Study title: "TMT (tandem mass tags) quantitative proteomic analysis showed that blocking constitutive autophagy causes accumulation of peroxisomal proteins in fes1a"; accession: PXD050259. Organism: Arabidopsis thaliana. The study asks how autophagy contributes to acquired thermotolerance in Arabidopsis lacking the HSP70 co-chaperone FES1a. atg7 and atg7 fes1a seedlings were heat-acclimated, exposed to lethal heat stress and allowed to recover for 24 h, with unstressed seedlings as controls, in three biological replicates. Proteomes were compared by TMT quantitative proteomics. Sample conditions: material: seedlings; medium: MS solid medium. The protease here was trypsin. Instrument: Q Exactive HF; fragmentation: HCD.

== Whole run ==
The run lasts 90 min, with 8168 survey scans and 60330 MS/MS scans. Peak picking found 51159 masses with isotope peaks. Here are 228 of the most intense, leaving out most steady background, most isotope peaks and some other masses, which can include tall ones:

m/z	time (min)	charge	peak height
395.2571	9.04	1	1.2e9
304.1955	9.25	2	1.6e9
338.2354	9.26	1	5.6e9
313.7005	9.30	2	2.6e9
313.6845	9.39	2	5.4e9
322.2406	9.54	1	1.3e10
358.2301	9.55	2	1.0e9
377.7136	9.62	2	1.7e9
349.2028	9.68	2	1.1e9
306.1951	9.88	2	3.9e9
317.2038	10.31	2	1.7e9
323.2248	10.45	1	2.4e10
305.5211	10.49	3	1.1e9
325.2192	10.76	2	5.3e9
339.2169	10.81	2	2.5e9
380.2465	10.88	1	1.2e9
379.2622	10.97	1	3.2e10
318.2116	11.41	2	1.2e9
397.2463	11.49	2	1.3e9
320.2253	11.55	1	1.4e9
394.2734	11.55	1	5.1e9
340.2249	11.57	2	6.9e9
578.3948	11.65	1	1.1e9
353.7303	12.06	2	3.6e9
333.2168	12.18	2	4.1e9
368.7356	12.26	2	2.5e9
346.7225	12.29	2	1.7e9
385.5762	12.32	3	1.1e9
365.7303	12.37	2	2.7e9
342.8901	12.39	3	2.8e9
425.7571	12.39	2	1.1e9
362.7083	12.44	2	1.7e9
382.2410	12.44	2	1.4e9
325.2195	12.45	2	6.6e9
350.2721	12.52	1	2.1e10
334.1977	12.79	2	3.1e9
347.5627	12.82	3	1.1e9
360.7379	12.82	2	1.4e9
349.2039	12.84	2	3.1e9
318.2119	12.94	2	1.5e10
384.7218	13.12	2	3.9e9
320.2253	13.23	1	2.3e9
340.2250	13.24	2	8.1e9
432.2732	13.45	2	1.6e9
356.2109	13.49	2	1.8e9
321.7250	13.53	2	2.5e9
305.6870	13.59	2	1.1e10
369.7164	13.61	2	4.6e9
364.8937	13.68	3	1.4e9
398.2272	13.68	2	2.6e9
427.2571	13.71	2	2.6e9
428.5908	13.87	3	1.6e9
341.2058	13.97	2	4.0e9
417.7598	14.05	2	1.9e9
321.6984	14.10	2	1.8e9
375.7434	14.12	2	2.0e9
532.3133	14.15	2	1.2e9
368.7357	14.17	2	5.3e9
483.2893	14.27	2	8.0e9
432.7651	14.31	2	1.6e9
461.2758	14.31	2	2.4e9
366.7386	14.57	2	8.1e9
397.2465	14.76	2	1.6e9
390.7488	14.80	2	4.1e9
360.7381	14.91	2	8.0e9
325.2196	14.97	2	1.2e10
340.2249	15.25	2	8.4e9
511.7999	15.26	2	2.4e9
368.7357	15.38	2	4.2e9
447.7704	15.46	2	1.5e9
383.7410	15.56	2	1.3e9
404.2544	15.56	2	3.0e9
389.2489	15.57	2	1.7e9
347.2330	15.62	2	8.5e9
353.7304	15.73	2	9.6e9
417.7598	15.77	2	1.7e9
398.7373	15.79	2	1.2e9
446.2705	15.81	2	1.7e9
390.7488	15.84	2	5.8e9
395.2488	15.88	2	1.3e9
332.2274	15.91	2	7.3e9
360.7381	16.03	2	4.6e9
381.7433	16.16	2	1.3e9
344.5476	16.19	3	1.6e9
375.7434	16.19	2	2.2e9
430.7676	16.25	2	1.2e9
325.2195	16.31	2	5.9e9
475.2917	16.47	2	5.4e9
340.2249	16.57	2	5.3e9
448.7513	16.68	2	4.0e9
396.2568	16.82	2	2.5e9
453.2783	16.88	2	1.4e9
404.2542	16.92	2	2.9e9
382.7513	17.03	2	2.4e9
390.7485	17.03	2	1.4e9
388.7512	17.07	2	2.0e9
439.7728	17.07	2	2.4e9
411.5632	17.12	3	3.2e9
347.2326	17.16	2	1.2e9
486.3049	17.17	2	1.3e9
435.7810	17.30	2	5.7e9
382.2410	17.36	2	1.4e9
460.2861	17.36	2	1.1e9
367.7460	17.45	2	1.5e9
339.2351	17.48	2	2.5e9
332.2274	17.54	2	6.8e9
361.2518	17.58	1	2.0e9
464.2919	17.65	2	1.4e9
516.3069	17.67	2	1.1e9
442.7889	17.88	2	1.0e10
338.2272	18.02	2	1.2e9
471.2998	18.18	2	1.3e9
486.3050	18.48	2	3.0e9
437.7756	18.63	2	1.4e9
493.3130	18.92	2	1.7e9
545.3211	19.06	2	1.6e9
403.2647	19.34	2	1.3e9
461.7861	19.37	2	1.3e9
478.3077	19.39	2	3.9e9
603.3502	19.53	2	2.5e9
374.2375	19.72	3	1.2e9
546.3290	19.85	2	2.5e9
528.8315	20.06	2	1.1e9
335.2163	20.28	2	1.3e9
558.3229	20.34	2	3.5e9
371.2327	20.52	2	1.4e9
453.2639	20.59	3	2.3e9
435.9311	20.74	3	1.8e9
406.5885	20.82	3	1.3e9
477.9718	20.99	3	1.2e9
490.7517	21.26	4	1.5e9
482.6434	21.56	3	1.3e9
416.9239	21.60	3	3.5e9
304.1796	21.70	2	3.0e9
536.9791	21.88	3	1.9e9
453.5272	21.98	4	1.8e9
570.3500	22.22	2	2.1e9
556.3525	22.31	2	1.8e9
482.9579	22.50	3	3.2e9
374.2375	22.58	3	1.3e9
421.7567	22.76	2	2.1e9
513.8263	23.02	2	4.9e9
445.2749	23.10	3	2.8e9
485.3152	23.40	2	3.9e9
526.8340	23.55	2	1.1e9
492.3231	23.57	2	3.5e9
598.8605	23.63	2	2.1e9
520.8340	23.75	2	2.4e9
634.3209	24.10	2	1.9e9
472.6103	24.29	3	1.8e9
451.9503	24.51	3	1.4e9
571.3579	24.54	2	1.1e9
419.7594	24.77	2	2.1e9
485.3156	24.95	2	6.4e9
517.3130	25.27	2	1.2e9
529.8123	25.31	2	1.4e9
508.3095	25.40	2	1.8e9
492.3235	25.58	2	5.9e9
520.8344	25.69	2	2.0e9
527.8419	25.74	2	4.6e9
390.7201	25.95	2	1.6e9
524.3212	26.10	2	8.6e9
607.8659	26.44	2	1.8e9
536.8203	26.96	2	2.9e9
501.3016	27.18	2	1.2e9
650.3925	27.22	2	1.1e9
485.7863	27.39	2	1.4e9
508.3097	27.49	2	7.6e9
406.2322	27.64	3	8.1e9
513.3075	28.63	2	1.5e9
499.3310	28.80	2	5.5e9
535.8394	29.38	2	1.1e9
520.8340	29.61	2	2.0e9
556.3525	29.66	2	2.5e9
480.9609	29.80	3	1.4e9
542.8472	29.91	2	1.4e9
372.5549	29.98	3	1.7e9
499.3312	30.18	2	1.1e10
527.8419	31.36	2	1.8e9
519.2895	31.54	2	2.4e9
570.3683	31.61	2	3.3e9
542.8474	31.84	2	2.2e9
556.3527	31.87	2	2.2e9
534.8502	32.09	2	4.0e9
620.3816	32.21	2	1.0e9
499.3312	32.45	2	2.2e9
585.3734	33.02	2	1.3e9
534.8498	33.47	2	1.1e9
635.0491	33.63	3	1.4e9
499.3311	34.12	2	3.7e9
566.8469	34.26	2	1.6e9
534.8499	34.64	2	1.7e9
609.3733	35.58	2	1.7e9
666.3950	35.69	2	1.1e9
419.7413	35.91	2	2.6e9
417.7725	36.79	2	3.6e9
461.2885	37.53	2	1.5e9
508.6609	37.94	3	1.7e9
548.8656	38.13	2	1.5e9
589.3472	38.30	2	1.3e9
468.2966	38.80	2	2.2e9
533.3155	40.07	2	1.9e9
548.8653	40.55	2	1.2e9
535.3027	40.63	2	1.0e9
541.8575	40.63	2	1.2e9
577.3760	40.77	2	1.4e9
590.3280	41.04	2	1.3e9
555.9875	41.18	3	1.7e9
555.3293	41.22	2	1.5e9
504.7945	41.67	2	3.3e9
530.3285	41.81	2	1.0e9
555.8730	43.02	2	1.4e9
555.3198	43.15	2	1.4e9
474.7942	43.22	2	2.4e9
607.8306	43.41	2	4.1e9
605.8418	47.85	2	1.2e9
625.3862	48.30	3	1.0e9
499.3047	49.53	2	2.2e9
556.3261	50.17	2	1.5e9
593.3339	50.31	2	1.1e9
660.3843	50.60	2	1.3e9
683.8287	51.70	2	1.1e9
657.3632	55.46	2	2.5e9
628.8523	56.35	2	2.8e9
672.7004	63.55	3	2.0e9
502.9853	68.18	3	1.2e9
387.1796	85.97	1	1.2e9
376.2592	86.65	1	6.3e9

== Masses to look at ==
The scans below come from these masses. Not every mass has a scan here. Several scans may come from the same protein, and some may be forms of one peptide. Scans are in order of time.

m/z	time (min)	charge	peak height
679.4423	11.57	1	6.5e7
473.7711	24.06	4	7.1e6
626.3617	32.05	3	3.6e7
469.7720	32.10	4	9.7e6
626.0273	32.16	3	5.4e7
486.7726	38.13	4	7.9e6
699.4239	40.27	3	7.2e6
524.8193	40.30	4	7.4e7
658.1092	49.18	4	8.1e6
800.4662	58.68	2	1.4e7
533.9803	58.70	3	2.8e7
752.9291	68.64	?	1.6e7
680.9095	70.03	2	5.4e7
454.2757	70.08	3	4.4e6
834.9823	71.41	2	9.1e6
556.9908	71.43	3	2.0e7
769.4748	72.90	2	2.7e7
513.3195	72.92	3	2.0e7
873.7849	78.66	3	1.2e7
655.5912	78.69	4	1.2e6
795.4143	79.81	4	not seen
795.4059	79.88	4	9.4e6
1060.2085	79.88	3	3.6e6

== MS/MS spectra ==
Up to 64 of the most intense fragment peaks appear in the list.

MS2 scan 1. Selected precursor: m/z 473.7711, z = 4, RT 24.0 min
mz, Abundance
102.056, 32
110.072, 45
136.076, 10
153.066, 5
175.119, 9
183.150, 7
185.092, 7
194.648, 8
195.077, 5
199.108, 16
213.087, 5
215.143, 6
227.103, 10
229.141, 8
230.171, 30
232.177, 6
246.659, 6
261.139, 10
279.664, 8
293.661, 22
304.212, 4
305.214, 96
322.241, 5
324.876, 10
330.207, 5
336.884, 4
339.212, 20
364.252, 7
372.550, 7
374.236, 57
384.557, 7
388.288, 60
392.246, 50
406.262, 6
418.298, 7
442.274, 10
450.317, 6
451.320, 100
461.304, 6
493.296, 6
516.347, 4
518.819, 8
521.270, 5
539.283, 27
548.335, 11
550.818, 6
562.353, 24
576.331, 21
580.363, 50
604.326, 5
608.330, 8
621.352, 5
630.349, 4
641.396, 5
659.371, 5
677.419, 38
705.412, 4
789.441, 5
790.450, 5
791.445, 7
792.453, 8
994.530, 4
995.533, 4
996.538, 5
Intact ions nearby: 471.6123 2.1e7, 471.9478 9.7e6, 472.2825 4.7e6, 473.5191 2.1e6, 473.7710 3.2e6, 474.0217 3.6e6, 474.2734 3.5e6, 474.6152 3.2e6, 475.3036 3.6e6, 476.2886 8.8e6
What each peak is:
| m/z | ion |
|---|---|
| 451.320 | y1 |
| 580.363 | y2 |
| 677.419 | y3 |
| 339.212 | y3^2 |
| 392.246 | b1 |
| 539.283 | b2 |
| 550.818 | b4^2 |
| 608.330 | b5^2 |
| 562.353 | y2-18 |
| 330.207 | y3-18^2 |
| 521.270 | b2-18 |
| 604.326 | b3-64 |
| 364.252 | a1 |
| 102.056 | immonium E |
| 305.214 | cleaved tag |
Match: [TMTpro]-SM[Oxidation]EK[TMTpro]DPEK[TMTpro]
Match confidence: almost certain
Could also be: none found
Source protein: Chlorophyll a-b binding protein 6, chloroplastic (LHCA1, Q01667)

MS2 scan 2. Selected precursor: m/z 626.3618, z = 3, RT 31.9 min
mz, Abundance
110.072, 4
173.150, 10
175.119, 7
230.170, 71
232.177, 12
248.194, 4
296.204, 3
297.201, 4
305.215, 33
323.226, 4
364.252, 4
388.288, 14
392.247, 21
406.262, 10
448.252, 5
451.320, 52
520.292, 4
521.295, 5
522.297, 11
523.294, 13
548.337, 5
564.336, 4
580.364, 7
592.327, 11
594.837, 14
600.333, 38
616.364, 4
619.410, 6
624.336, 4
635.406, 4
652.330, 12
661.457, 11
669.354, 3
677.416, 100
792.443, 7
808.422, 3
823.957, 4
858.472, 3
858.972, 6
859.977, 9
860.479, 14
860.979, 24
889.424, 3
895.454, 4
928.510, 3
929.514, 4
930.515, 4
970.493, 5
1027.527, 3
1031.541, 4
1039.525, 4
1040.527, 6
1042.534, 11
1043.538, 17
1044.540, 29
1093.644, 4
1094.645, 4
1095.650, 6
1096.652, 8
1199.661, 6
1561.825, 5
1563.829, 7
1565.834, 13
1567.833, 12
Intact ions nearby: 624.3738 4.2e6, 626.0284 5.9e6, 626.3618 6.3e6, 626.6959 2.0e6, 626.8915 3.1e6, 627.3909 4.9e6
What each peak is:
| m/z | ion |
|---|---|
| 451.320 | y1 |
| 580.364 | y2 |
| 677.416 | y3 |
| 792.443 | y4 |
| 392.247 | b1 |
| 652.330 | b3 |
| 1199.661 | b5 |
| 600.333 | b5^2 |
| 364.252 | a1 |
| 624.336 | a3 |
| 808.422 | int MEK[TMTpro]D |
| 305.215 | cleaved tag |
Match: [TMTpro]-SMEK[TMTpro]DPEK[TMTpro] at M+1
Match confidence: almost certain
Could also be: none found
Source protein: Chlorophyll a-b binding protein 6, chloroplastic (LHCA1, Q01667)

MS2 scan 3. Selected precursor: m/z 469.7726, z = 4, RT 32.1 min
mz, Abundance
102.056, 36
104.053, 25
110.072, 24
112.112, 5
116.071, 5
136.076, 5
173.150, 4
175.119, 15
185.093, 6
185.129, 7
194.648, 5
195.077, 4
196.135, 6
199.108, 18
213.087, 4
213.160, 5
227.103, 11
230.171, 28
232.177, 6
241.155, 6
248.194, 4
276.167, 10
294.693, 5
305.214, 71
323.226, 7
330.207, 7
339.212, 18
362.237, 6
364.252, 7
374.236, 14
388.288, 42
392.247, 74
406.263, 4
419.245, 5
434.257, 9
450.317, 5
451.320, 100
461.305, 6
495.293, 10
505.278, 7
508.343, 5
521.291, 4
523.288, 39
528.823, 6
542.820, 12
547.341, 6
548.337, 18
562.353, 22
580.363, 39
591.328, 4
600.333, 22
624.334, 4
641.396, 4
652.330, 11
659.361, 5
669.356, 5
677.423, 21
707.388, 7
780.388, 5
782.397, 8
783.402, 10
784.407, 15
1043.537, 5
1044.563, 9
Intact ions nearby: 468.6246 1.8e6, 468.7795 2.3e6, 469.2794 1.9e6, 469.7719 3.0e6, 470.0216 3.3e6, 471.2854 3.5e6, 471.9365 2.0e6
Relative to scan 1, the neutral mass is about 15.99 Da lighter. The peaks in common include scan 1's b1, y1, y2, y3 and y3^2. Shifted by that mass, divided by the ion's charge: that scan's b2 to 523.288, b4^2 to 542.820, b5^2 to 600.333.
What each peak is:
| m/z | ion |
|---|---|
| 451.320 | y1 |
| 580.363 | y2 |
| 677.423 | y3 |
| 339.212 | y3^2 |
| 392.247 | b1 |
| 523.288 | b2 |
| 652.330 | b3 |
| 542.820 | b4^2 |
| 600.333 | b5^2 |
| 562.353 | y2-18 |
| 330.207 | y3-18^2 |
| 505.278 | b2-18 |
| 591.328 | b5-18^2 |
| 364.252 | a1 |
| 495.293 | a2 |
| 624.334 | a3 |
| 185.093 | int DP-28 |
| 199.108 | int PE-28 |
| 213.087 | int DP |
| 227.103 | int PE |
| 548.337 | int K[TMTpro]D |
| 102.056 | immonium E |
| 104.053 | immonium M |
| 305.214 | cleaved tag |
Match: [TMTpro]-SMEK[TMTpro]DPEK[TMTpro]
Match confidence: almost certain
Could also be: none found
Source protein: Chlorophyll a-b binding protein 6, chloroplastic (LHCA1, Q01667)

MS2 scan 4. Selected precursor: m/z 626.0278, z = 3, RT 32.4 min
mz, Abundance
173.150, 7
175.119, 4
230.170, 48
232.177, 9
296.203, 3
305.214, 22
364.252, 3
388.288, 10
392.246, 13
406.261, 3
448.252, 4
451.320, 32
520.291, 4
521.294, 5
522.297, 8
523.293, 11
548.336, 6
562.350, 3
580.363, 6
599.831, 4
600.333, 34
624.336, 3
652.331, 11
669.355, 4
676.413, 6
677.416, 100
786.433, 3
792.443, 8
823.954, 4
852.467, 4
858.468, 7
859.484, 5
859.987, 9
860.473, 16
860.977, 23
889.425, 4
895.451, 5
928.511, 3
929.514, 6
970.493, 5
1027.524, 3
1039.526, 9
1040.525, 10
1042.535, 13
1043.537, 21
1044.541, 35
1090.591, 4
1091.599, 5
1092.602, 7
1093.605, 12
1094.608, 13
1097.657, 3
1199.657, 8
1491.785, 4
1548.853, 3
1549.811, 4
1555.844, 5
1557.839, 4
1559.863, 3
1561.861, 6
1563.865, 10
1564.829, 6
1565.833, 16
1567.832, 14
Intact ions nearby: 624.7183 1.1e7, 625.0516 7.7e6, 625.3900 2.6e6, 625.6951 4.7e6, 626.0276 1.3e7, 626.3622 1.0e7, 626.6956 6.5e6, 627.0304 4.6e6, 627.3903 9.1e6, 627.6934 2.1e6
The same neutral mass as scan 3, in a different charge state and at about the same time. Recurring here: scan 3's b1, b3, b5^2, y1, y2 and y3.
What each peak is:
| m/z | ion |
|---|---|
| 451.320 | y1 |
| 580.363 | y2 |
| 677.416 | y3 |
| 792.443 | y4 |
| 392.246 | b1 |
| 652.331 | b3 |
| 1199.657 | b5 |
| 600.333 | b5^2 |
| 562.350 | y2-18 |
| 364.252 | a1 |
| 624.336 | a3 |
| 305.214 | cleaved tag |
Match: [TMTpro]-SMEK[TMTpro]DPEK[TMTpro]
Match confidence: almost certain
Could also be: none found
Source protein: Chlorophyll a-b binding protein 6, chloroplastic (LHCA1, Q01667)

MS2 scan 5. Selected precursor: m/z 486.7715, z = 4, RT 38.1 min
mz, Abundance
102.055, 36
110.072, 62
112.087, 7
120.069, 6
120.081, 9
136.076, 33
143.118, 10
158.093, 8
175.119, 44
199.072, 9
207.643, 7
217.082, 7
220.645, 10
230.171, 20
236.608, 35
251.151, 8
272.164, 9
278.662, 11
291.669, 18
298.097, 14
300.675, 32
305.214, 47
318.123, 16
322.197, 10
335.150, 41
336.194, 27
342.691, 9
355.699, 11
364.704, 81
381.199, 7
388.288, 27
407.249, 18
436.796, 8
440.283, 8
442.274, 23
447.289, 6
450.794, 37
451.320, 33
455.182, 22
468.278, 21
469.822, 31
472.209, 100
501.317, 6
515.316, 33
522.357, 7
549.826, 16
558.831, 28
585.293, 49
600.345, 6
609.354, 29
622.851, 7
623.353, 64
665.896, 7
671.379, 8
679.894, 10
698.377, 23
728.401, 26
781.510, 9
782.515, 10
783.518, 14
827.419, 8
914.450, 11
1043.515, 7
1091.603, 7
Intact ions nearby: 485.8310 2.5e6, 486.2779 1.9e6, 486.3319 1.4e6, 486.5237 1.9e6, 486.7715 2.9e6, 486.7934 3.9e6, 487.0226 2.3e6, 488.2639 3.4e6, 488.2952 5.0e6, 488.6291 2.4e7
What each peak is:
| m/z | ion |
|---|---|
| 175.119 | y1 |
| 335.150 | y2 |
| 472.209 | y3 |
| 236.608 | y3^2 |
| 585.293 | y4 |
| 698.377 | y5 |
| 827.419 | y6 |
| 914.450 | y7 |
| 468.278 | b1 |
| 450.794 | b2^2 |
| 515.316 | b3^2 |
| 558.831 | b4^2 |
| 623.353 | b5^2 |
| 679.894 | b6^2 |
| 158.093 | y1-17 |
| 318.123 | y2-17 |
| 455.182 | y3-17 |
| 549.826 | b4-18^2 |
| 671.379 | b6-17^2 |
| 440.283 | a1 |
| 199.072 | int ES-18 |
| 217.082 | int ES |
| 251.151 | int IH |
| 298.097 | int HC[Carbamidomethyl] |
| 102.055 | immonium E |
| 110.072 | immonium H |
| 112.087 | immonium R-17 |
| 136.076 | immonium Y |
| 305.214 | cleaved tag |
Match: [TMTpro]-YK[TMTpro]ESELIHC[Carbamidomethyl]R at M+1
Match confidence: almost certain
Could also be: none found
Source protein: Chlorophyll a-b binding protein 6, chloroplastic (LHCA1, Q01667)

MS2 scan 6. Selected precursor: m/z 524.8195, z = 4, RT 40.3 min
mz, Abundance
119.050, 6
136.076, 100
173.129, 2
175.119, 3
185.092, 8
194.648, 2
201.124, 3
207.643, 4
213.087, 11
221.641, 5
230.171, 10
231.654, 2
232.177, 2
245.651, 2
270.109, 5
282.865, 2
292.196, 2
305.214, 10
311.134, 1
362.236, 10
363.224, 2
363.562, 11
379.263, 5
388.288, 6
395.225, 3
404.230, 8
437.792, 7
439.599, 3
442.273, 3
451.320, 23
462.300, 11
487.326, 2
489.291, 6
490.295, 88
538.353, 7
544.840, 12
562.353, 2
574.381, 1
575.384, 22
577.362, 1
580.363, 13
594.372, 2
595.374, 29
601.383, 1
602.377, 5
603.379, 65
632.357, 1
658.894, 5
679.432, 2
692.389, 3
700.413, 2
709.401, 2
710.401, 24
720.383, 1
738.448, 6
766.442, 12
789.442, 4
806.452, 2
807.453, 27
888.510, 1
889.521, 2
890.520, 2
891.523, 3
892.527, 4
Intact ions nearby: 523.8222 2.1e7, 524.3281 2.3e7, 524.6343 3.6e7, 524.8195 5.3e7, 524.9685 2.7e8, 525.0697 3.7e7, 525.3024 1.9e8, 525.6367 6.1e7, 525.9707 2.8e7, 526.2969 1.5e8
What each peak is:
| m/z | ion |
|---|---|
| 451.320 | y1 |
| 580.363 | y2 |
| 679.432 | y3 |
| 442.273 | b1 |
| 221.641 | b1^2 |
| 437.792 | b2^2 |
| 292.196 | b2^3 |
| 487.326 | b3^2 |
| 544.840 | b4^2 |
| 363.562 | b4^3 |
| 601.383 | b5^2 |
| 658.894 | b6^2 |
| 439.599 | b6^3 |
| 562.353 | y2-18 |
| 700.413 | b7-18^2 |
| 305.214 | cleaved tag |
Match: [TMTpro]-HK[TMTpro]VDIDTVEK[TMTpro]
Match confidence: highly likely
Could also be: none found
Source protein: T-complex protein 1 subunit epsilon (CCT5, O04450)
Looks chimeric with: [TMTpro]-GQIYPDGSK[TMTpro] (3+), giving b2 490.295, y2 538.353, y3 595.374, b3 603.379, y4 710.401, b4 766.442, y5 807.453

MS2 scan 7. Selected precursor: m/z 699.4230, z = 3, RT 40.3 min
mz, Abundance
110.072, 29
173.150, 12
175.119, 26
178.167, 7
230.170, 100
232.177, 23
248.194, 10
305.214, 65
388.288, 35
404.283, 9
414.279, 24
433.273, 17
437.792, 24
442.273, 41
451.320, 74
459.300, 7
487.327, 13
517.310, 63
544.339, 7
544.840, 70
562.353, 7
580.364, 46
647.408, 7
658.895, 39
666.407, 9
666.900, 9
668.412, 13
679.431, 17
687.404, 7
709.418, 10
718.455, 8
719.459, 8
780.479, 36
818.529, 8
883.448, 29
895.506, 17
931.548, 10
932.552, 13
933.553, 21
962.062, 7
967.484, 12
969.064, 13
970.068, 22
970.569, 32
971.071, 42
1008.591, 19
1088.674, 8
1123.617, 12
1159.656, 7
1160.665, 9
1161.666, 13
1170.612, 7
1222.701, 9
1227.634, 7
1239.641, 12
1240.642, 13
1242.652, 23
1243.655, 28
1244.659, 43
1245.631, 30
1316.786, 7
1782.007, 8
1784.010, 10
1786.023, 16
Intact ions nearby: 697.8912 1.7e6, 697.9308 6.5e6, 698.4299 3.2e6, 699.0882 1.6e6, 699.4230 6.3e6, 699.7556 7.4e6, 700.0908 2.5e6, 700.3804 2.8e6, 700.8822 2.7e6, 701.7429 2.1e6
The same neutral mass as scan 6, at another charge and at about the same time. Shared peaks include scan 6's b1, b2^2, b3^2, b4^2, b6^2, y1, y2 and y3.
What each peak is:
| m/z | ion |
|---|---|
| 451.320 | y1 |
| 580.364 | y2 |
| 679.431 | y3 |
| 780.479 | y4 |
| 895.506 | y5 |
| 1008.591 | y6 |
| 1123.617 | y7 |
| 442.273 | b1 |
| 437.792 | b2^2 |
| 487.327 | b3^2 |
| 1088.674 | b4 |
| 544.840 | b4^2 |
| 1316.786 | b6 |
| 658.895 | b6^2 |
| 709.418 | b7^2 |
| 562.353 | y2-18 |
| 414.279 | a1 |
| 647.408 | int K[TMTpro]VD |
| 110.072 | immonium H |
| 305.214 | cleaved tag |
Match: [TMTpro]-HK[TMTpro]VDIDTVEK[TMTpro]
Match confidence: almost certain
Could also be: none found
Source protein: T-complex protein 1 subunit epsilon (CCT5, O04450)

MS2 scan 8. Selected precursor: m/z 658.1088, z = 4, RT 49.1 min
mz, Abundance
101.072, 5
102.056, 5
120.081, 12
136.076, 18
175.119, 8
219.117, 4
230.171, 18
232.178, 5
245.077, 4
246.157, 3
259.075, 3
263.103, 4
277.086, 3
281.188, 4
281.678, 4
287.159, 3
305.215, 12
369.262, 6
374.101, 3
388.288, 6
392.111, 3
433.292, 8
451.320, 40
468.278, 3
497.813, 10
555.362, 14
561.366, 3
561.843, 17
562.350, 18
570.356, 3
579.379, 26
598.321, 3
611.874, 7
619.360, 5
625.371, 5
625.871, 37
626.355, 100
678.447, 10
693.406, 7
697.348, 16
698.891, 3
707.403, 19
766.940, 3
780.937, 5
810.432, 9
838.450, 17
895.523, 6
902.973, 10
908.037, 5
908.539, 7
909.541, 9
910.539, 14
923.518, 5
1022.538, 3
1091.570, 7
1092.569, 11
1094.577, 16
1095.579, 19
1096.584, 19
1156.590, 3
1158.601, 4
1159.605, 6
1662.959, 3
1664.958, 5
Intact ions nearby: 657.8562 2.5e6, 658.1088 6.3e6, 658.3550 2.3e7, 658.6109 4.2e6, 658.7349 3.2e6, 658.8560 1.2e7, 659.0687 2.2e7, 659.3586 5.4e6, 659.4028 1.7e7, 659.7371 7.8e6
What each peak is:
| m/z | ion |
|---|---|
| 451.320 | y1 |
| 579.379 | y2 |
| 678.447 | y3 |
| 369.262 | b1^2 |
| 433.292 | b2^2 |
| 497.813 | b3^2 |
| 561.843 | b4^2 |
| 625.871 | b5^2 |
| 707.403 | b6^2 |
| 780.937 | b7^2 |
| 838.450 | b8^2 |
| 902.973 | b9^2 |
| 561.366 | y2-18 |
| 562.350 | y2-17 |
| 281.678 | y2-17^2 |
| 698.891 | b6-17^2 |
| 374.101 | int DEM[Oxidation]-18 |
| 392.111 | int DEM[Oxidation] |
| 101.072 | immonium Q |
| 102.056 | immonium E |
| 120.081 | immonium F |
| 136.076 | immonium Y |
| 305.215 | cleaved tag |
Match: [TMTpro]-K[TMTpro]QEQQYFDEM[Oxidation]VQK[TMTpro]
Match confidence: almost certain
Could also be: none found
Source protein: T-complex protein 1 subunit epsilon (CCT5, O04450)

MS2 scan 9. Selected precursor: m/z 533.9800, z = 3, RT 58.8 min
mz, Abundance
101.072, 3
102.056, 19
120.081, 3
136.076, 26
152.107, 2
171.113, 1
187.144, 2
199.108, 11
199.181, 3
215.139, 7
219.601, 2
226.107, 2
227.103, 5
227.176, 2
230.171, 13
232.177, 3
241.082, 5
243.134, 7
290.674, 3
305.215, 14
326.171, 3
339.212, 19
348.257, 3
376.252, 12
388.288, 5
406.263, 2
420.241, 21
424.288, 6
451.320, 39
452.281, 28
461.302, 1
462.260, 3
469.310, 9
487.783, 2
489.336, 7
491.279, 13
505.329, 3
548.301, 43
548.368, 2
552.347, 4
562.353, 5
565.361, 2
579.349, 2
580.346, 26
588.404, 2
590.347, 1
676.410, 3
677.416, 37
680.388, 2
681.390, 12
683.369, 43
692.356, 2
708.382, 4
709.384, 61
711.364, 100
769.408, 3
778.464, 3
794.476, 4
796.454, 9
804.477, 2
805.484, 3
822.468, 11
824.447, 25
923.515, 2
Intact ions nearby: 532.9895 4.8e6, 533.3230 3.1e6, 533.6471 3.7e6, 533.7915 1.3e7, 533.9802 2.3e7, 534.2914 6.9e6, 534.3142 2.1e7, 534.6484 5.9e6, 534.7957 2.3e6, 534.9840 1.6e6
What each peak is:
| m/z | ion |
|---|---|
| 451.320 | y1 |
| 677.416 | y3 |
| 339.212 | y3^2 |
| 778.464 | y4 |
| 452.281 | b1 |
| 580.346 | b2 |
| 709.384 | b3 |
| 822.468 | b4 |
| 923.515 | b5 |
| 562.353 | y2-18 |
| 692.356 | b3-17 |
| 424.288 | a1 |
| 552.347 | a2 |
| 681.390 | a3 |
| 794.476 | a4 |
| 101.072 | immonium Q |
| 102.056 | immonium E |
| 120.081 | immonium F |
| 305.215 | cleaved tag |
Match: [TMTpro]-FQELTPEK[TMTpro]
Match confidence: almost certain
Could also be: none found
Source protein: T-complex protein 1 subunit epsilon (CCT5, O04450)

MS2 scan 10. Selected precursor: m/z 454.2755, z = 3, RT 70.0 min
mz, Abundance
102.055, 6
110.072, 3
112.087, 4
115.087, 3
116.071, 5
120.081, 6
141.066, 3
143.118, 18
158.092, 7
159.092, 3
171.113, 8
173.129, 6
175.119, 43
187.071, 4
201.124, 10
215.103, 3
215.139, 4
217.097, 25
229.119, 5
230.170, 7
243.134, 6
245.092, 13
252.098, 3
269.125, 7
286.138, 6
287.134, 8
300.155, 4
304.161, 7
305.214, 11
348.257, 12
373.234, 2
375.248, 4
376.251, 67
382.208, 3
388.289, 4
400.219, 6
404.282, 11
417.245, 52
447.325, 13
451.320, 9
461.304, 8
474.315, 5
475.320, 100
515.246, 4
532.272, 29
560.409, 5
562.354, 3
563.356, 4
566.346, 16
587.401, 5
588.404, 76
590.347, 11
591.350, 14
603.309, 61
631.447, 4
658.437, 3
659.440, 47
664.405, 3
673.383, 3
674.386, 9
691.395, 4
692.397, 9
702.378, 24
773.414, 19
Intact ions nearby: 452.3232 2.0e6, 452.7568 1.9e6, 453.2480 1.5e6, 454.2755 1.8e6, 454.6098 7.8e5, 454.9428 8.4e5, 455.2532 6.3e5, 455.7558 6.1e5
What each peak is:
| m/z | ion |
|---|---|
| 175.119 | y1 |
| 304.161 | y2 |
| 417.245 | y3 |
| 532.272 | y4 |
| 603.309 | y5 |
| 702.378 | y6 |
| 773.414 | y7 |
| 376.251 | b1 |
| 475.320 | b2 |
| 588.404 | b3 |
| 659.440 | b4 |
| 158.092 | y1-17 |
| 287.134 | y2-17 |
| 400.219 | y3-17 |
| 515.246 | y4-17 |
| 348.257 | a1 |
| 447.325 | a2 |
| 560.409 | a3 |
| 631.447 | a4 |
| 143.118 | int AV-28 |
| 171.113 | int AV |
| 187.071 | int AD |
| 201.124 | int DL-28 |
| 215.139 | int LE-28 |
| 229.119 | int DL |
| 243.134 | int LE |
| 286.138 | int VAD |
| 300.155 | int ADL |
| 102.055 | immonium E |
| 112.087 | immonium R-17 |
| 305.214 | cleaved tag |
Match: [TMTpro]-AVLAVADLER
Match confidence: almost certain
Could also be: none found
Source protein: T-complex protein 1 subunit epsilon (CCT5, O04450)

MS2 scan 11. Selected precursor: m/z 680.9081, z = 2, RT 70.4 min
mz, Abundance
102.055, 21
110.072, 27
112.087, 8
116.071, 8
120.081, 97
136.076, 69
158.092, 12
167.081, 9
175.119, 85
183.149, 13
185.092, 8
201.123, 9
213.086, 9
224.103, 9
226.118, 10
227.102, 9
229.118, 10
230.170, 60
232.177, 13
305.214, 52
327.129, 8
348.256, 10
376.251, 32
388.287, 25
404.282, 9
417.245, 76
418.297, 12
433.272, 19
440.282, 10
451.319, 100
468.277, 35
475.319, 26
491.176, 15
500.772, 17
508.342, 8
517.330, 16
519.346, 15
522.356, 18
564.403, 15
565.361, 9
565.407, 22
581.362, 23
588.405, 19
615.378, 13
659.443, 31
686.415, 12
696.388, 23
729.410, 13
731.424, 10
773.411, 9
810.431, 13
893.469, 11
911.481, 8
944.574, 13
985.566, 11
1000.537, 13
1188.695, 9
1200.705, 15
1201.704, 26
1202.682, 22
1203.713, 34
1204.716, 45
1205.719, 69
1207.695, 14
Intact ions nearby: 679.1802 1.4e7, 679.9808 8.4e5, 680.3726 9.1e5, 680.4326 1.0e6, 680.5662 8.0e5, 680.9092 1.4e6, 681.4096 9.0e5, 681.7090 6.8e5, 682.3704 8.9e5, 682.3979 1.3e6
Same neutral mass as scan 10, at another charge and at about the same time. The peaks in common include that scan's b1, b2, b3, b4, y1, y3 and y7.
What each peak is:
| m/z | ion |
|---|---|
| 175.119 | y1 |
| 417.245 | y3 |
| 773.411 | y7 |
| 985.566 | y9 |
| 376.251 | b1 |
| 475.319 | b2 |
| 588.405 | b3 |
| 659.443 | b4 |
| 944.574 | b7 |
| 158.092 | y1-17 |
| 348.256 | a1 |
| 102.055 | immonium E |
| 112.087 | immonium R-17 |
| 305.214 | cleaved tag |
Match: [TMTpro]-AVLAVADLER
Match confidence: almost certain
Could also be: none found
Source protein: T-complex protein 1 subunit epsilon (CCT5, O04450)

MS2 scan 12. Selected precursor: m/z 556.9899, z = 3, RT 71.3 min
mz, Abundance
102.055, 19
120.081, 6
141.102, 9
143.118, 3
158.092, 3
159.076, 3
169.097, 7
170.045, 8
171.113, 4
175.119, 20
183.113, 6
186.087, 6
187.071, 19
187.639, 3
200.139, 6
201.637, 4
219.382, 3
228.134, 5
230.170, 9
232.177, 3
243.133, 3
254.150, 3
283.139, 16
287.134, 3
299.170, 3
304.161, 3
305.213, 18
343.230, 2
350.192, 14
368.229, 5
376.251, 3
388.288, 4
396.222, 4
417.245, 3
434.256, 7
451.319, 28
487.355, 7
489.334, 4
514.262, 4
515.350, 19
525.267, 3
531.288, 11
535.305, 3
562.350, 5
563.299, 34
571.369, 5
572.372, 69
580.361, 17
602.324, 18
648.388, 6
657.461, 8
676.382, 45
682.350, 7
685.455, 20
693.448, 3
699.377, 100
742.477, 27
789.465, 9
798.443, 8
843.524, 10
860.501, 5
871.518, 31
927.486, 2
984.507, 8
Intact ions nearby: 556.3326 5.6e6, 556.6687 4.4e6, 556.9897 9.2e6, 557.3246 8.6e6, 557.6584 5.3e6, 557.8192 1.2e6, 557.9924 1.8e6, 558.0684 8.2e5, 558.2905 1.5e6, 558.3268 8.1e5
What each peak is:
| m/z | ion |
|---|---|
| 175.119 | y1 |
| 304.161 | y2 |
| 417.245 | y3 |
| 531.288 | y4 |
| 602.324 | y5 |
| 699.377 | y6 |
| 350.192 | y6^2 |
| 798.443 | y7 |
| 927.486 | y8 |
| 984.507 | y9 |
| 515.350 | b2 |
| 572.372 | b3 |
| 685.455 | b4 |
| 742.477 | b5 |
| 871.518 | b6 |
| 158.092 | y1-17 |
| 287.134 | y2-17 |
| 514.262 | y4-17 |
| 682.350 | y6-17 |
| 487.355 | a2 |
| 657.461 | a4 |
| 843.524 | a6 |
| 141.102 | int PA-28 |
| 143.118 | int LG-28 |
| 159.076 | int GE-28 |
| 169.097 | int PA |
| 171.113 | int LG |
| 186.087 | int AN |
| 187.071 | int GE |
| 200.139 | int NL-28 |
| 228.134 | int NL |
| 243.133 | int LE |
| 283.139 | int PAN |
| 299.170 | int ANL |
| 396.222 | int PANL |
| 525.267 | int PANLE |
| 102.055 | immonium E |
| 305.213 | cleaved tag |
Match: [TMTpro]-PLGLGEVPANLER
Match confidence: almost certain
Could also be: none found
Source protein: Chlorophyll a-b binding protein 6, chloroplastic (LHCA1, Q01667)

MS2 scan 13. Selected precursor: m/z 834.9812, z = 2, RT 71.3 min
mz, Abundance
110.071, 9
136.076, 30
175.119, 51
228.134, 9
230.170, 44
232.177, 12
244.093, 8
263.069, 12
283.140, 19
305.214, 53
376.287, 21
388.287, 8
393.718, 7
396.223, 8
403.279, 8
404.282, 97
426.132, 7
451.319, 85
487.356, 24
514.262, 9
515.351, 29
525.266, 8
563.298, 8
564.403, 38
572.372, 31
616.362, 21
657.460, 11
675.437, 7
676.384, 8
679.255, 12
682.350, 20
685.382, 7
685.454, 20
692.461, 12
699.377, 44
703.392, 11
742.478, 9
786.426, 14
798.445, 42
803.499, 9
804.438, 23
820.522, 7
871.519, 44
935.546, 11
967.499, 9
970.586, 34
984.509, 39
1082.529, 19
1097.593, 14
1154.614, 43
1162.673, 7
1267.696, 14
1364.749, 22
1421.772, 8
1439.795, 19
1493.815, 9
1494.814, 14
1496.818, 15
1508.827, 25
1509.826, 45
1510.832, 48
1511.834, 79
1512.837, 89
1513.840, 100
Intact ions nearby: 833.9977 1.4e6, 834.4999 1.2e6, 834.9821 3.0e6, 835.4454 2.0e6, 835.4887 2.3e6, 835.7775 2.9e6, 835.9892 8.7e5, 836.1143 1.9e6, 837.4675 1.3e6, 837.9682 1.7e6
The same neutral mass as scan 12, in a different charge state and at about the same time. Shared peaks include scan 12's b3, b4, b5, b6, y1, y6, y7 and y9.
What each peak is:
| m/z | ion |
|---|---|
| 175.119 | y1 |
| 699.377 | y6 |
| 798.445 | y7 |
| 984.509 | y9 |
| 1097.593 | y10 |
| 1154.614 | y11 |
| 1267.696 | y12 |
| 515.351 | b2 |
| 572.372 | b3 |
| 685.454 | b4 |
| 742.478 | b5 |
| 871.519 | b6 |
| 970.586 | b7 |
| 514.262 | y4-17 |
| 682.350 | y6-17 |
| 487.356 | a2 |
| 657.460 | a4 |
| 228.134 | int GLG |
| 283.140 | int PAN |
| 396.223 | int PANL |
| 525.266 | int PANLE |
| 305.214 | cleaved tag |
Match: [TMTpro]-PLGLGEVPANLER
Match confidence: almost certain
Could also be: none found
Source protein: Chlorophyll a-b binding protein 6, chloroplastic (LHCA1, Q01667)

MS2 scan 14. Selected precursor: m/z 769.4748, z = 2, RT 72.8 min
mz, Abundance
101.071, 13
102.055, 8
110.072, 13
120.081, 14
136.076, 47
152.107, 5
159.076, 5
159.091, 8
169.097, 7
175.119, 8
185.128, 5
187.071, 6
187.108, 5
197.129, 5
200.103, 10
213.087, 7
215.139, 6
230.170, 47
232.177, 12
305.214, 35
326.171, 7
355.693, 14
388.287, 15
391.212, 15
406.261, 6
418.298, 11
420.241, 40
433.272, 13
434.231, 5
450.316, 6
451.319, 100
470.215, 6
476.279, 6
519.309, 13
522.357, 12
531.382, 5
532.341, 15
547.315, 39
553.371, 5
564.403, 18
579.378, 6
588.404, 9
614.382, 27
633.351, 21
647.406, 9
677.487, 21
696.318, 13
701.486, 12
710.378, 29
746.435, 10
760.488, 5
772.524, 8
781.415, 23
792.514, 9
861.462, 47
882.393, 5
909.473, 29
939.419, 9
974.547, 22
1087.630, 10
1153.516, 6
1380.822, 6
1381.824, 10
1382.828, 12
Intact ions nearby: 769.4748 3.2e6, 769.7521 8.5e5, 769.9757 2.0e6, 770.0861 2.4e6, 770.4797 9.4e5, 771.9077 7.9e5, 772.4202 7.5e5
What each peak is:
| m/z | ion |
|---|---|
| 451.319 | y1 |
| 564.403 | y2 |
| 677.487 | y3 |
| 792.514 | y4 |
| 420.241 | b1 |
| 519.309 | b2 |
| 633.351 | b3 |
| 746.435 | b4 |
| 861.462 | b5 |
| 974.547 | b6 |
| 1087.630 | b7 |
| 305.214 | cleaved tag |
Match: [TMTpro]-DVNLDLIK[TMTpro]
Match confidence: almost certain
Could also be: none found
Source protein: T-complex protein 1 subunit epsilon (CCT5, O04450)
Looks chimeric with: [TMTpro]-GNAYAQIAIGTDDVYK[TMTpro] (3+), giving b2 476.279, b3 547.315, y2 614.382, b4 710.378, b5 781.415, b6 909.473

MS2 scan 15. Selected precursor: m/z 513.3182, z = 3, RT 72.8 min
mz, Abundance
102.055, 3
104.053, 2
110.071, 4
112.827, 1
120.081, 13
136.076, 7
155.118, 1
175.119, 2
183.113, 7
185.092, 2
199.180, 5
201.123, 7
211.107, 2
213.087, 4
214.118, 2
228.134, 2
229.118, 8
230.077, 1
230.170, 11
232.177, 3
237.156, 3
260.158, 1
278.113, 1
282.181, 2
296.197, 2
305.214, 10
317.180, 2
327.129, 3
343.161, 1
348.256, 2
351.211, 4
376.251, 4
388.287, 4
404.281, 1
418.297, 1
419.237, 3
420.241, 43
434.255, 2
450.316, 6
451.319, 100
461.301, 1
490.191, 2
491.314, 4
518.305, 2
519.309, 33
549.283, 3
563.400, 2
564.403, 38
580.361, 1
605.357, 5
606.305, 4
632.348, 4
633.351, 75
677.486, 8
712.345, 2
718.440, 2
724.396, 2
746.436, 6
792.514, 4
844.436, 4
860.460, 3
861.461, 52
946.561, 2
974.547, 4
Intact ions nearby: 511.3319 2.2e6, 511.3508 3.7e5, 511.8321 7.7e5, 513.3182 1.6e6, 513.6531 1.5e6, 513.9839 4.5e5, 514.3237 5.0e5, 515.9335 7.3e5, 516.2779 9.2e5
The same neutral mass as scan 14, in a different charge state and at about the same time. The peaks in common include that scan's b3, b4, b5, b6, y1, y2, y3 and y4.
What each peak is:
| m/z | ion |
|---|---|
| 451.319 | y1 |
| 564.403 | y2 |
| 677.486 | y3 |
| 792.514 | y4 |
| 420.241 | b1 |
| 519.309 | b2 |
| 633.351 | b3 |
| 746.436 | b4 |
| 861.461 | b5 |
| 974.547 | b6 |
| 844.436 | b5-17 |
| 491.314 | a2 |
| 605.357 | a3 |
| 718.440 | a4 |
| 201.123 | int LD-28 |
| 214.118 | int VN |
| 228.134 | int NL |
| 229.118 | int LD |
| 343.161 | int NLD |
| 305.214 | cleaved tag |
Match: [TMTpro]-DVNLDLIK[TMTpro]
Match confidence: almost certain
Could also be: none found
Source protein: T-complex protein 1 subunit epsilon (CCT5, O04450)

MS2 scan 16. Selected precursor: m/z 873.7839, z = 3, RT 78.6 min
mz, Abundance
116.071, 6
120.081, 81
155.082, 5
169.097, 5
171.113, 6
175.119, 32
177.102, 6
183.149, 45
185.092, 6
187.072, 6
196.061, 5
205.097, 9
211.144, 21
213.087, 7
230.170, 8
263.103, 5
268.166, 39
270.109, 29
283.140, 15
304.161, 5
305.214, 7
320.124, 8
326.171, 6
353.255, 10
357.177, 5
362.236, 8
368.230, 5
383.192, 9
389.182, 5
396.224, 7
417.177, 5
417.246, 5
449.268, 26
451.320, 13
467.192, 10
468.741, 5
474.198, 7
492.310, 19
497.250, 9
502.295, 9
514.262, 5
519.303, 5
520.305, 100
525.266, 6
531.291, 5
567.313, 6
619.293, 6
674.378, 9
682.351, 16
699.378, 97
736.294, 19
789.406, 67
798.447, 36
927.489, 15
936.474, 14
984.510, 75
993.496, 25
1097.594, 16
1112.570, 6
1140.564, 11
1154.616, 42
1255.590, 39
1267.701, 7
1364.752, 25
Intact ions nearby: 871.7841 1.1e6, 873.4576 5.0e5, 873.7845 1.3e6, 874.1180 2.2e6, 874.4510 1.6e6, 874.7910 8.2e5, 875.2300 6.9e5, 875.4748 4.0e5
Relative to scan 12, the neutral mass is about 950.38 Da heavier. Recurring here: that scan's y1, y2, y3, y4, y6, y7, y8 and y9.
What each peak is:
| m/z | ion |
|---|---|
| 175.119 | y1 |
| 304.161 | y2 |
| 417.246 | y3 |
| 531.291 | y4 |
| 699.378 | y6 |
| 798.447 | y7 |
| 927.489 | y8 |
| 984.510 | y9 |
| 1097.594 | y10 |
| 1154.616 | y11 |
| 1267.701 | y12 |
| 1364.752 | y13 |
| 362.236 | b1 |
| 449.268 | b2 |
| 520.305 | b3 |
| 674.378 | b5 |
| 789.406 | b6 |
| 936.474 | b7 |
| 993.496 | b8 |
| 1140.564 | b9 |
| 1255.590 | b10 |
| 514.262 | y4-17 |
| 682.351 | y6-17 |
| 502.295 | b3-18 |
| 492.310 | a3 |
| 1112.570 | a9 |
| 155.082 | int PG |
| 169.097 | int AP |
| 171.113 | int LG |
| 177.102 | int FG-28 |
| 183.149 | int PL-28 |
| 185.092 | int DP-28 |
| 187.072 | int GE |
| 205.097 | int FG |
| 211.144 | int PL |
| 213.087 | int DP |
| 263.103 | int DF |
| 268.166 | int PLG |
| 270.109 | int PGD |
| 283.140 | int PAN |
| 320.124 | int GDF |
| 326.171 | int DPL |
| 357.177 | int NLE |
| 383.192 | int DPLG |
| 396.224 | int PANL |
| 417.177 | int PGDF |
| 467.192 | int DFGF |
| 474.198 | int PGDFG |
| 525.266 | int PANLE |
| 567.313 | int PLGLGE |
| 120.081 | immonium F |
| 305.214 | cleaved tag |
Match: [TMTpro]-GSAPGDFGFDPLGLGEVPANLER
Match confidence: almost certain
Could also be: none found
Source protein: Chlorophyll a-b binding protein 6, chloroplastic (LHCA1, Q01667)

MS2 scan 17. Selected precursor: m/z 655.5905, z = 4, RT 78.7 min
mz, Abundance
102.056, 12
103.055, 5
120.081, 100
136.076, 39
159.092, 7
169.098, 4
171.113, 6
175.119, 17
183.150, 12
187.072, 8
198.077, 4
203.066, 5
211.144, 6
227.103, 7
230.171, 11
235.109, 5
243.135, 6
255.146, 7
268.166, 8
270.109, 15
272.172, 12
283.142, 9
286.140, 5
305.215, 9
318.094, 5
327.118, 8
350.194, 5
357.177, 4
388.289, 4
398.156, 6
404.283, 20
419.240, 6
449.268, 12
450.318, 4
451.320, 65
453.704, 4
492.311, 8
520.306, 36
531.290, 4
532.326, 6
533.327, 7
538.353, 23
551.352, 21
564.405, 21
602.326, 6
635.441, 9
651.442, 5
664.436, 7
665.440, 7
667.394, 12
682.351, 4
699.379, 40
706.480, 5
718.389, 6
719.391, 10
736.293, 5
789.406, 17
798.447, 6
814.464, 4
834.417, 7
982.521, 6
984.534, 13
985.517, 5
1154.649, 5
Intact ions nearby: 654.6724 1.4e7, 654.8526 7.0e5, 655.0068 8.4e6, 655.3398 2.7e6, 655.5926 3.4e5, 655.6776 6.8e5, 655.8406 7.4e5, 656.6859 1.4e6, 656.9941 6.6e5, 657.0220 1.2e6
Same neutral mass as scan 16, at another charge and at about the same time. Shared peaks include that scan's b2, b3, b6, y1, y4, y6 and y7.
What each peak is:
| m/z | ion |
|---|---|
| 175.119 | y1 |
| 531.290 | y4 |
| 602.326 | y5 |
| 699.379 | y6 |
| 350.194 | y6^2 |
| 798.447 | y7 |
| 449.268 | b2 |
| 520.306 | b3 |
| 789.406 | b6 |
| 682.351 | y6-17 |
| 492.311 | a3 |
| 268.166 | int PLG |
| 270.109 | int PGD |
| 283.142 | int PAN |
| 286.140 | int GEV |
| 357.177 | int NLE |
| 102.056 | immonium E |
| 120.081 | immonium F |
| 305.215 | cleaved tag |
Match: [TMTpro]-GSAPGDFGFDPLGLGEVPANLER
Match confidence: highly likely
Could also be: none found
Source protein: Chlorophyll a-b binding protein 6, chloroplastic (LHCA1, Q01667)

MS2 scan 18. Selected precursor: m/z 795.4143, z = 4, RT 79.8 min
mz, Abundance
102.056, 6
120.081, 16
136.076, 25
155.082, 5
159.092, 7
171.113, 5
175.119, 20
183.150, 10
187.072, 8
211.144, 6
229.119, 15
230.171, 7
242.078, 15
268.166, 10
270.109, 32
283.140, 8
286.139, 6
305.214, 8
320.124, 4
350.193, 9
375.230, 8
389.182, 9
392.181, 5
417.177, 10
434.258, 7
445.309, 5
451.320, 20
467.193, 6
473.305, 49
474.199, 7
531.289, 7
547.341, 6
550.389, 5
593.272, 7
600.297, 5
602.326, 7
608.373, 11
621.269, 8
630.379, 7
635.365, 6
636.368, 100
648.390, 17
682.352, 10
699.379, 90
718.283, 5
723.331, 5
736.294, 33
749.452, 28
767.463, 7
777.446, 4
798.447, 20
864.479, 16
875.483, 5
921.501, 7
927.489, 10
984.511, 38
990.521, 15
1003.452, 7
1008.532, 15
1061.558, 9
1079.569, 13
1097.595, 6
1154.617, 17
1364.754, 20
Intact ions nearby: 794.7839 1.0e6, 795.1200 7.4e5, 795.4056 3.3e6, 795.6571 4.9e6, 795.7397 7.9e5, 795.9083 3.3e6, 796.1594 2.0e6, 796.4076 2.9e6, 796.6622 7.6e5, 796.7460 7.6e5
Against scan 17, the neutral mass is about 559.30 Da heavier. Shared peaks include that scan's y1, y4, y5, y6, y6^2 and y7.
What each peak is:
| m/z | ion |
|---|---|
| 175.119 | y1 |
| 531.289 | y4 |
| 602.326 | y5 |
| 699.379 | y6 |
| 350.193 | y6^2 |
| 798.447 | y7 |
| 927.489 | y8 |
| 984.511 | y9 |
| 1097.595 | y10 |
| 1154.617 | y11 |
| 1364.754 | y13 |
| 473.305 | b2 |
| 636.368 | b3 |
| 749.452 | b4 |
| 864.479 | b5 |
| 921.501 | b6 |
| 1008.532 | b7 |
| 1079.569 | b8 |
| 682.352 | y6-17 |
| 990.521 | b7-18 |
| 1061.558 | b8-18 |
| 445.309 | a2 |
| 608.373 | a3 |
| 155.082 | int PG |
| 171.113 | int LG |
| 183.150 | int PL-28 |
| 187.072 | int GE |
| 211.144 | int PL |
| 229.119 | int LD |
| 268.166 | int PLG |
| 270.109 | int PGD |
| 283.140 | int PAN |
| 286.139 | int LDG |
| 320.124 | int GDF |
| 392.181 | int YLD |
| 417.177 | int PGDF |
| 467.193 | int DFGF |
| 474.199 | int PGDFG |
| 621.269 | int PGDFGF |
| 102.056 | immonium E |
| 120.081 | immonium F |
| 136.076 | immonium Y |
| 305.214 | cleaved tag |
Match: [TMTpro]-PAYLDGSAPGDFGFDPLGLGEVPANLER
Match confidence: highly likely
Could also be: none found
Source protein: Chlorophyll a-b binding protein 6, chloroplastic (LHCA1, Q01667)

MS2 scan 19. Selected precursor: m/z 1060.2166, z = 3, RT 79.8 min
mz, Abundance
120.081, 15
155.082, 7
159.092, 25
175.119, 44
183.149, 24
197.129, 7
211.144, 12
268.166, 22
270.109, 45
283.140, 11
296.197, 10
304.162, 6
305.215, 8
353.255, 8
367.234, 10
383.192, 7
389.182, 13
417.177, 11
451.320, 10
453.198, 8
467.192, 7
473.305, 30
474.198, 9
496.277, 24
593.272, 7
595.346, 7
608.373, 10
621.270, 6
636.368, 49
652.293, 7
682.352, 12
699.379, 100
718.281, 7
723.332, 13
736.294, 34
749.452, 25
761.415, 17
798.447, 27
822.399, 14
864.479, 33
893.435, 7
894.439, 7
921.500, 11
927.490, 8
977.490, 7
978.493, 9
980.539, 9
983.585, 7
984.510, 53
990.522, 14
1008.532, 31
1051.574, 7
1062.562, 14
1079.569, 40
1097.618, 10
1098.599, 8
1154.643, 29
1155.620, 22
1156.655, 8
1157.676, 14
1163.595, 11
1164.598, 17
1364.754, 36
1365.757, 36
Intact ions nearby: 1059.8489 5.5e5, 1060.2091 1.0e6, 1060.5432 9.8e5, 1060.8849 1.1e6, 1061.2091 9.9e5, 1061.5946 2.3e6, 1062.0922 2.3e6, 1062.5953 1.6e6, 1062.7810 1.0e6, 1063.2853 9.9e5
Same neutral mass as scan 18, in a different charge state and at about the same time. Recurring here: that scan's b7, b8, y1, y6, y7, y8, y9 and y13.
What each peak is:
| m/z | ion |
|---|---|
| 175.119 | y1 |
| 304.162 | y2 |
| 699.379 | y6 |
| 798.447 | y7 |
| 927.490 | y8 |
| 984.510 | y9 |
| 1364.754 | y13 |
| 473.305 | b2 |
| 636.368 | b3 |
| 749.452 | b4 |
| 864.479 | b5 |
| 921.500 | b6 |
| 1008.532 | b7 |
| 1079.569 | b8 |
| 682.352 | y6-17 |
| 990.522 | b7-18 |
| 608.373 | a3 |
| 980.539 | a7 |
| 1051.574 | a8 |
| 155.082 | int PG |
| 183.149 | int PL-28 |
| 197.129 | int VP |
| 211.144 | int PL |
| 268.166 | int PLG |
| 270.109 | int PGD |
| 283.140 | int PAN |
| 383.192 | int DPLG |
| 417.177 | int PGDF |
| 467.192 | int DFGF |
| 474.198 | int PGDFG |
| 621.270 | int PGDFGF |
| 120.081 | immonium F |
| 305.215 | cleaved tag |
| 1365.757 | y13 iso1 |
Match: [TMTpro]-PAYLDGSAPGDFGFDPLGLGEVPANLER
Match confidence: highly likely
Could also be: none found
Source protein: Chlorophyll a-b binding protein 6, chloroplastic (LHCA1, Q01667)

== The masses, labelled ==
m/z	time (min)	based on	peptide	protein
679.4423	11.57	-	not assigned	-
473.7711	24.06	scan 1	[TMTpro]-SM[Oxidation]EK[TMTpro]DPEK[TMTpro]	LHCA1
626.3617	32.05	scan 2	[TMTpro]-SMEK[TMTpro]DPEK[TMTpro] at M+1	LHCA1
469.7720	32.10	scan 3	[TMTpro]-SMEK[TMTpro]DPEK[TMTpro]	LHCA1
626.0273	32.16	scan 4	[TMTpro]-SMEK[TMTpro]DPEK[TMTpro]	LHCA1
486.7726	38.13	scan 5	[TMTpro]-YK[TMTpro]ESELIHC[Carbamidomethyl]R at M+1	LHCA1
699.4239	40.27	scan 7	[TMTpro]-HK[TMTpro]VDIDTVEK[TMTpro]	CCT5
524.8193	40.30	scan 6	[TMTpro]-HK[TMTpro]VDIDTVEK[TMTpro]	CCT5
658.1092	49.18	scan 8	[TMTpro]-K[TMTpro]QEQQYFDEM[Oxidation]VQK[TMTpro]	CCT5
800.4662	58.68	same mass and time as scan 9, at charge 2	[TMTpro]-FQELTPEK[TMTpro]	CCT5
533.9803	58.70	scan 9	[TMTpro]-FQELTPEK[TMTpro]	CCT5
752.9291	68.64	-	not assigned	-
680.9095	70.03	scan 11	[TMTpro]-AVLAVADLER	CCT5
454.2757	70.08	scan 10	[TMTpro]-AVLAVADLER	CCT5
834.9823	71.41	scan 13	[TMTpro]-PLGLGEVPANLER	LHCA1
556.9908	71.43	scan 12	[TMTpro]-PLGLGEVPANLER	LHCA1
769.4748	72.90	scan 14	[TMTpro]-DVNLDLIK[TMTpro]	CCT5
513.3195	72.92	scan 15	[TMTpro]-DVNLDLIK[TMTpro]	CCT5
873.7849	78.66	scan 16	[TMTpro]-GSAPGDFGFDPLGLGEVPANLER	LHCA1
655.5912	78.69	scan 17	[TMTpro]-GSAPGDFGFDPLGLGEVPANLER	LHCA1
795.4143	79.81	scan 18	[TMTpro]-PAYLDGSAPGDFGFDPLGLGEVPANLER	LHCA1
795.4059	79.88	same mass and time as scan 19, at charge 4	[TMTpro]-PAYLDGSAPGDFGFDPLGLGEVPANLER	LHCA1
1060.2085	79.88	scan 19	[TMTpro]-PAYLDGSAPGDFGFDPLGLGEVPANLER	LHCA1

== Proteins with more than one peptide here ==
- Scans 1, 2, 3, 4, 5, 12, 13, 16, 17, 18 and 19: 5 peptides of Chlorophyll a-b binding protein 6, chloroplastic (LHCA1, Q01667). These scans cover residues 55-92 and 157-164 of its 241 residues.
- Scans 6, 7, 8, 9, 10, 11, 14 and 15: 5 peptides of T-complex protein 1 subunit epsilon (CCT5, O04450). These scans cover residues 188-197, 199-206, 260-269, 275-287 and 341-348 of its 535 residues.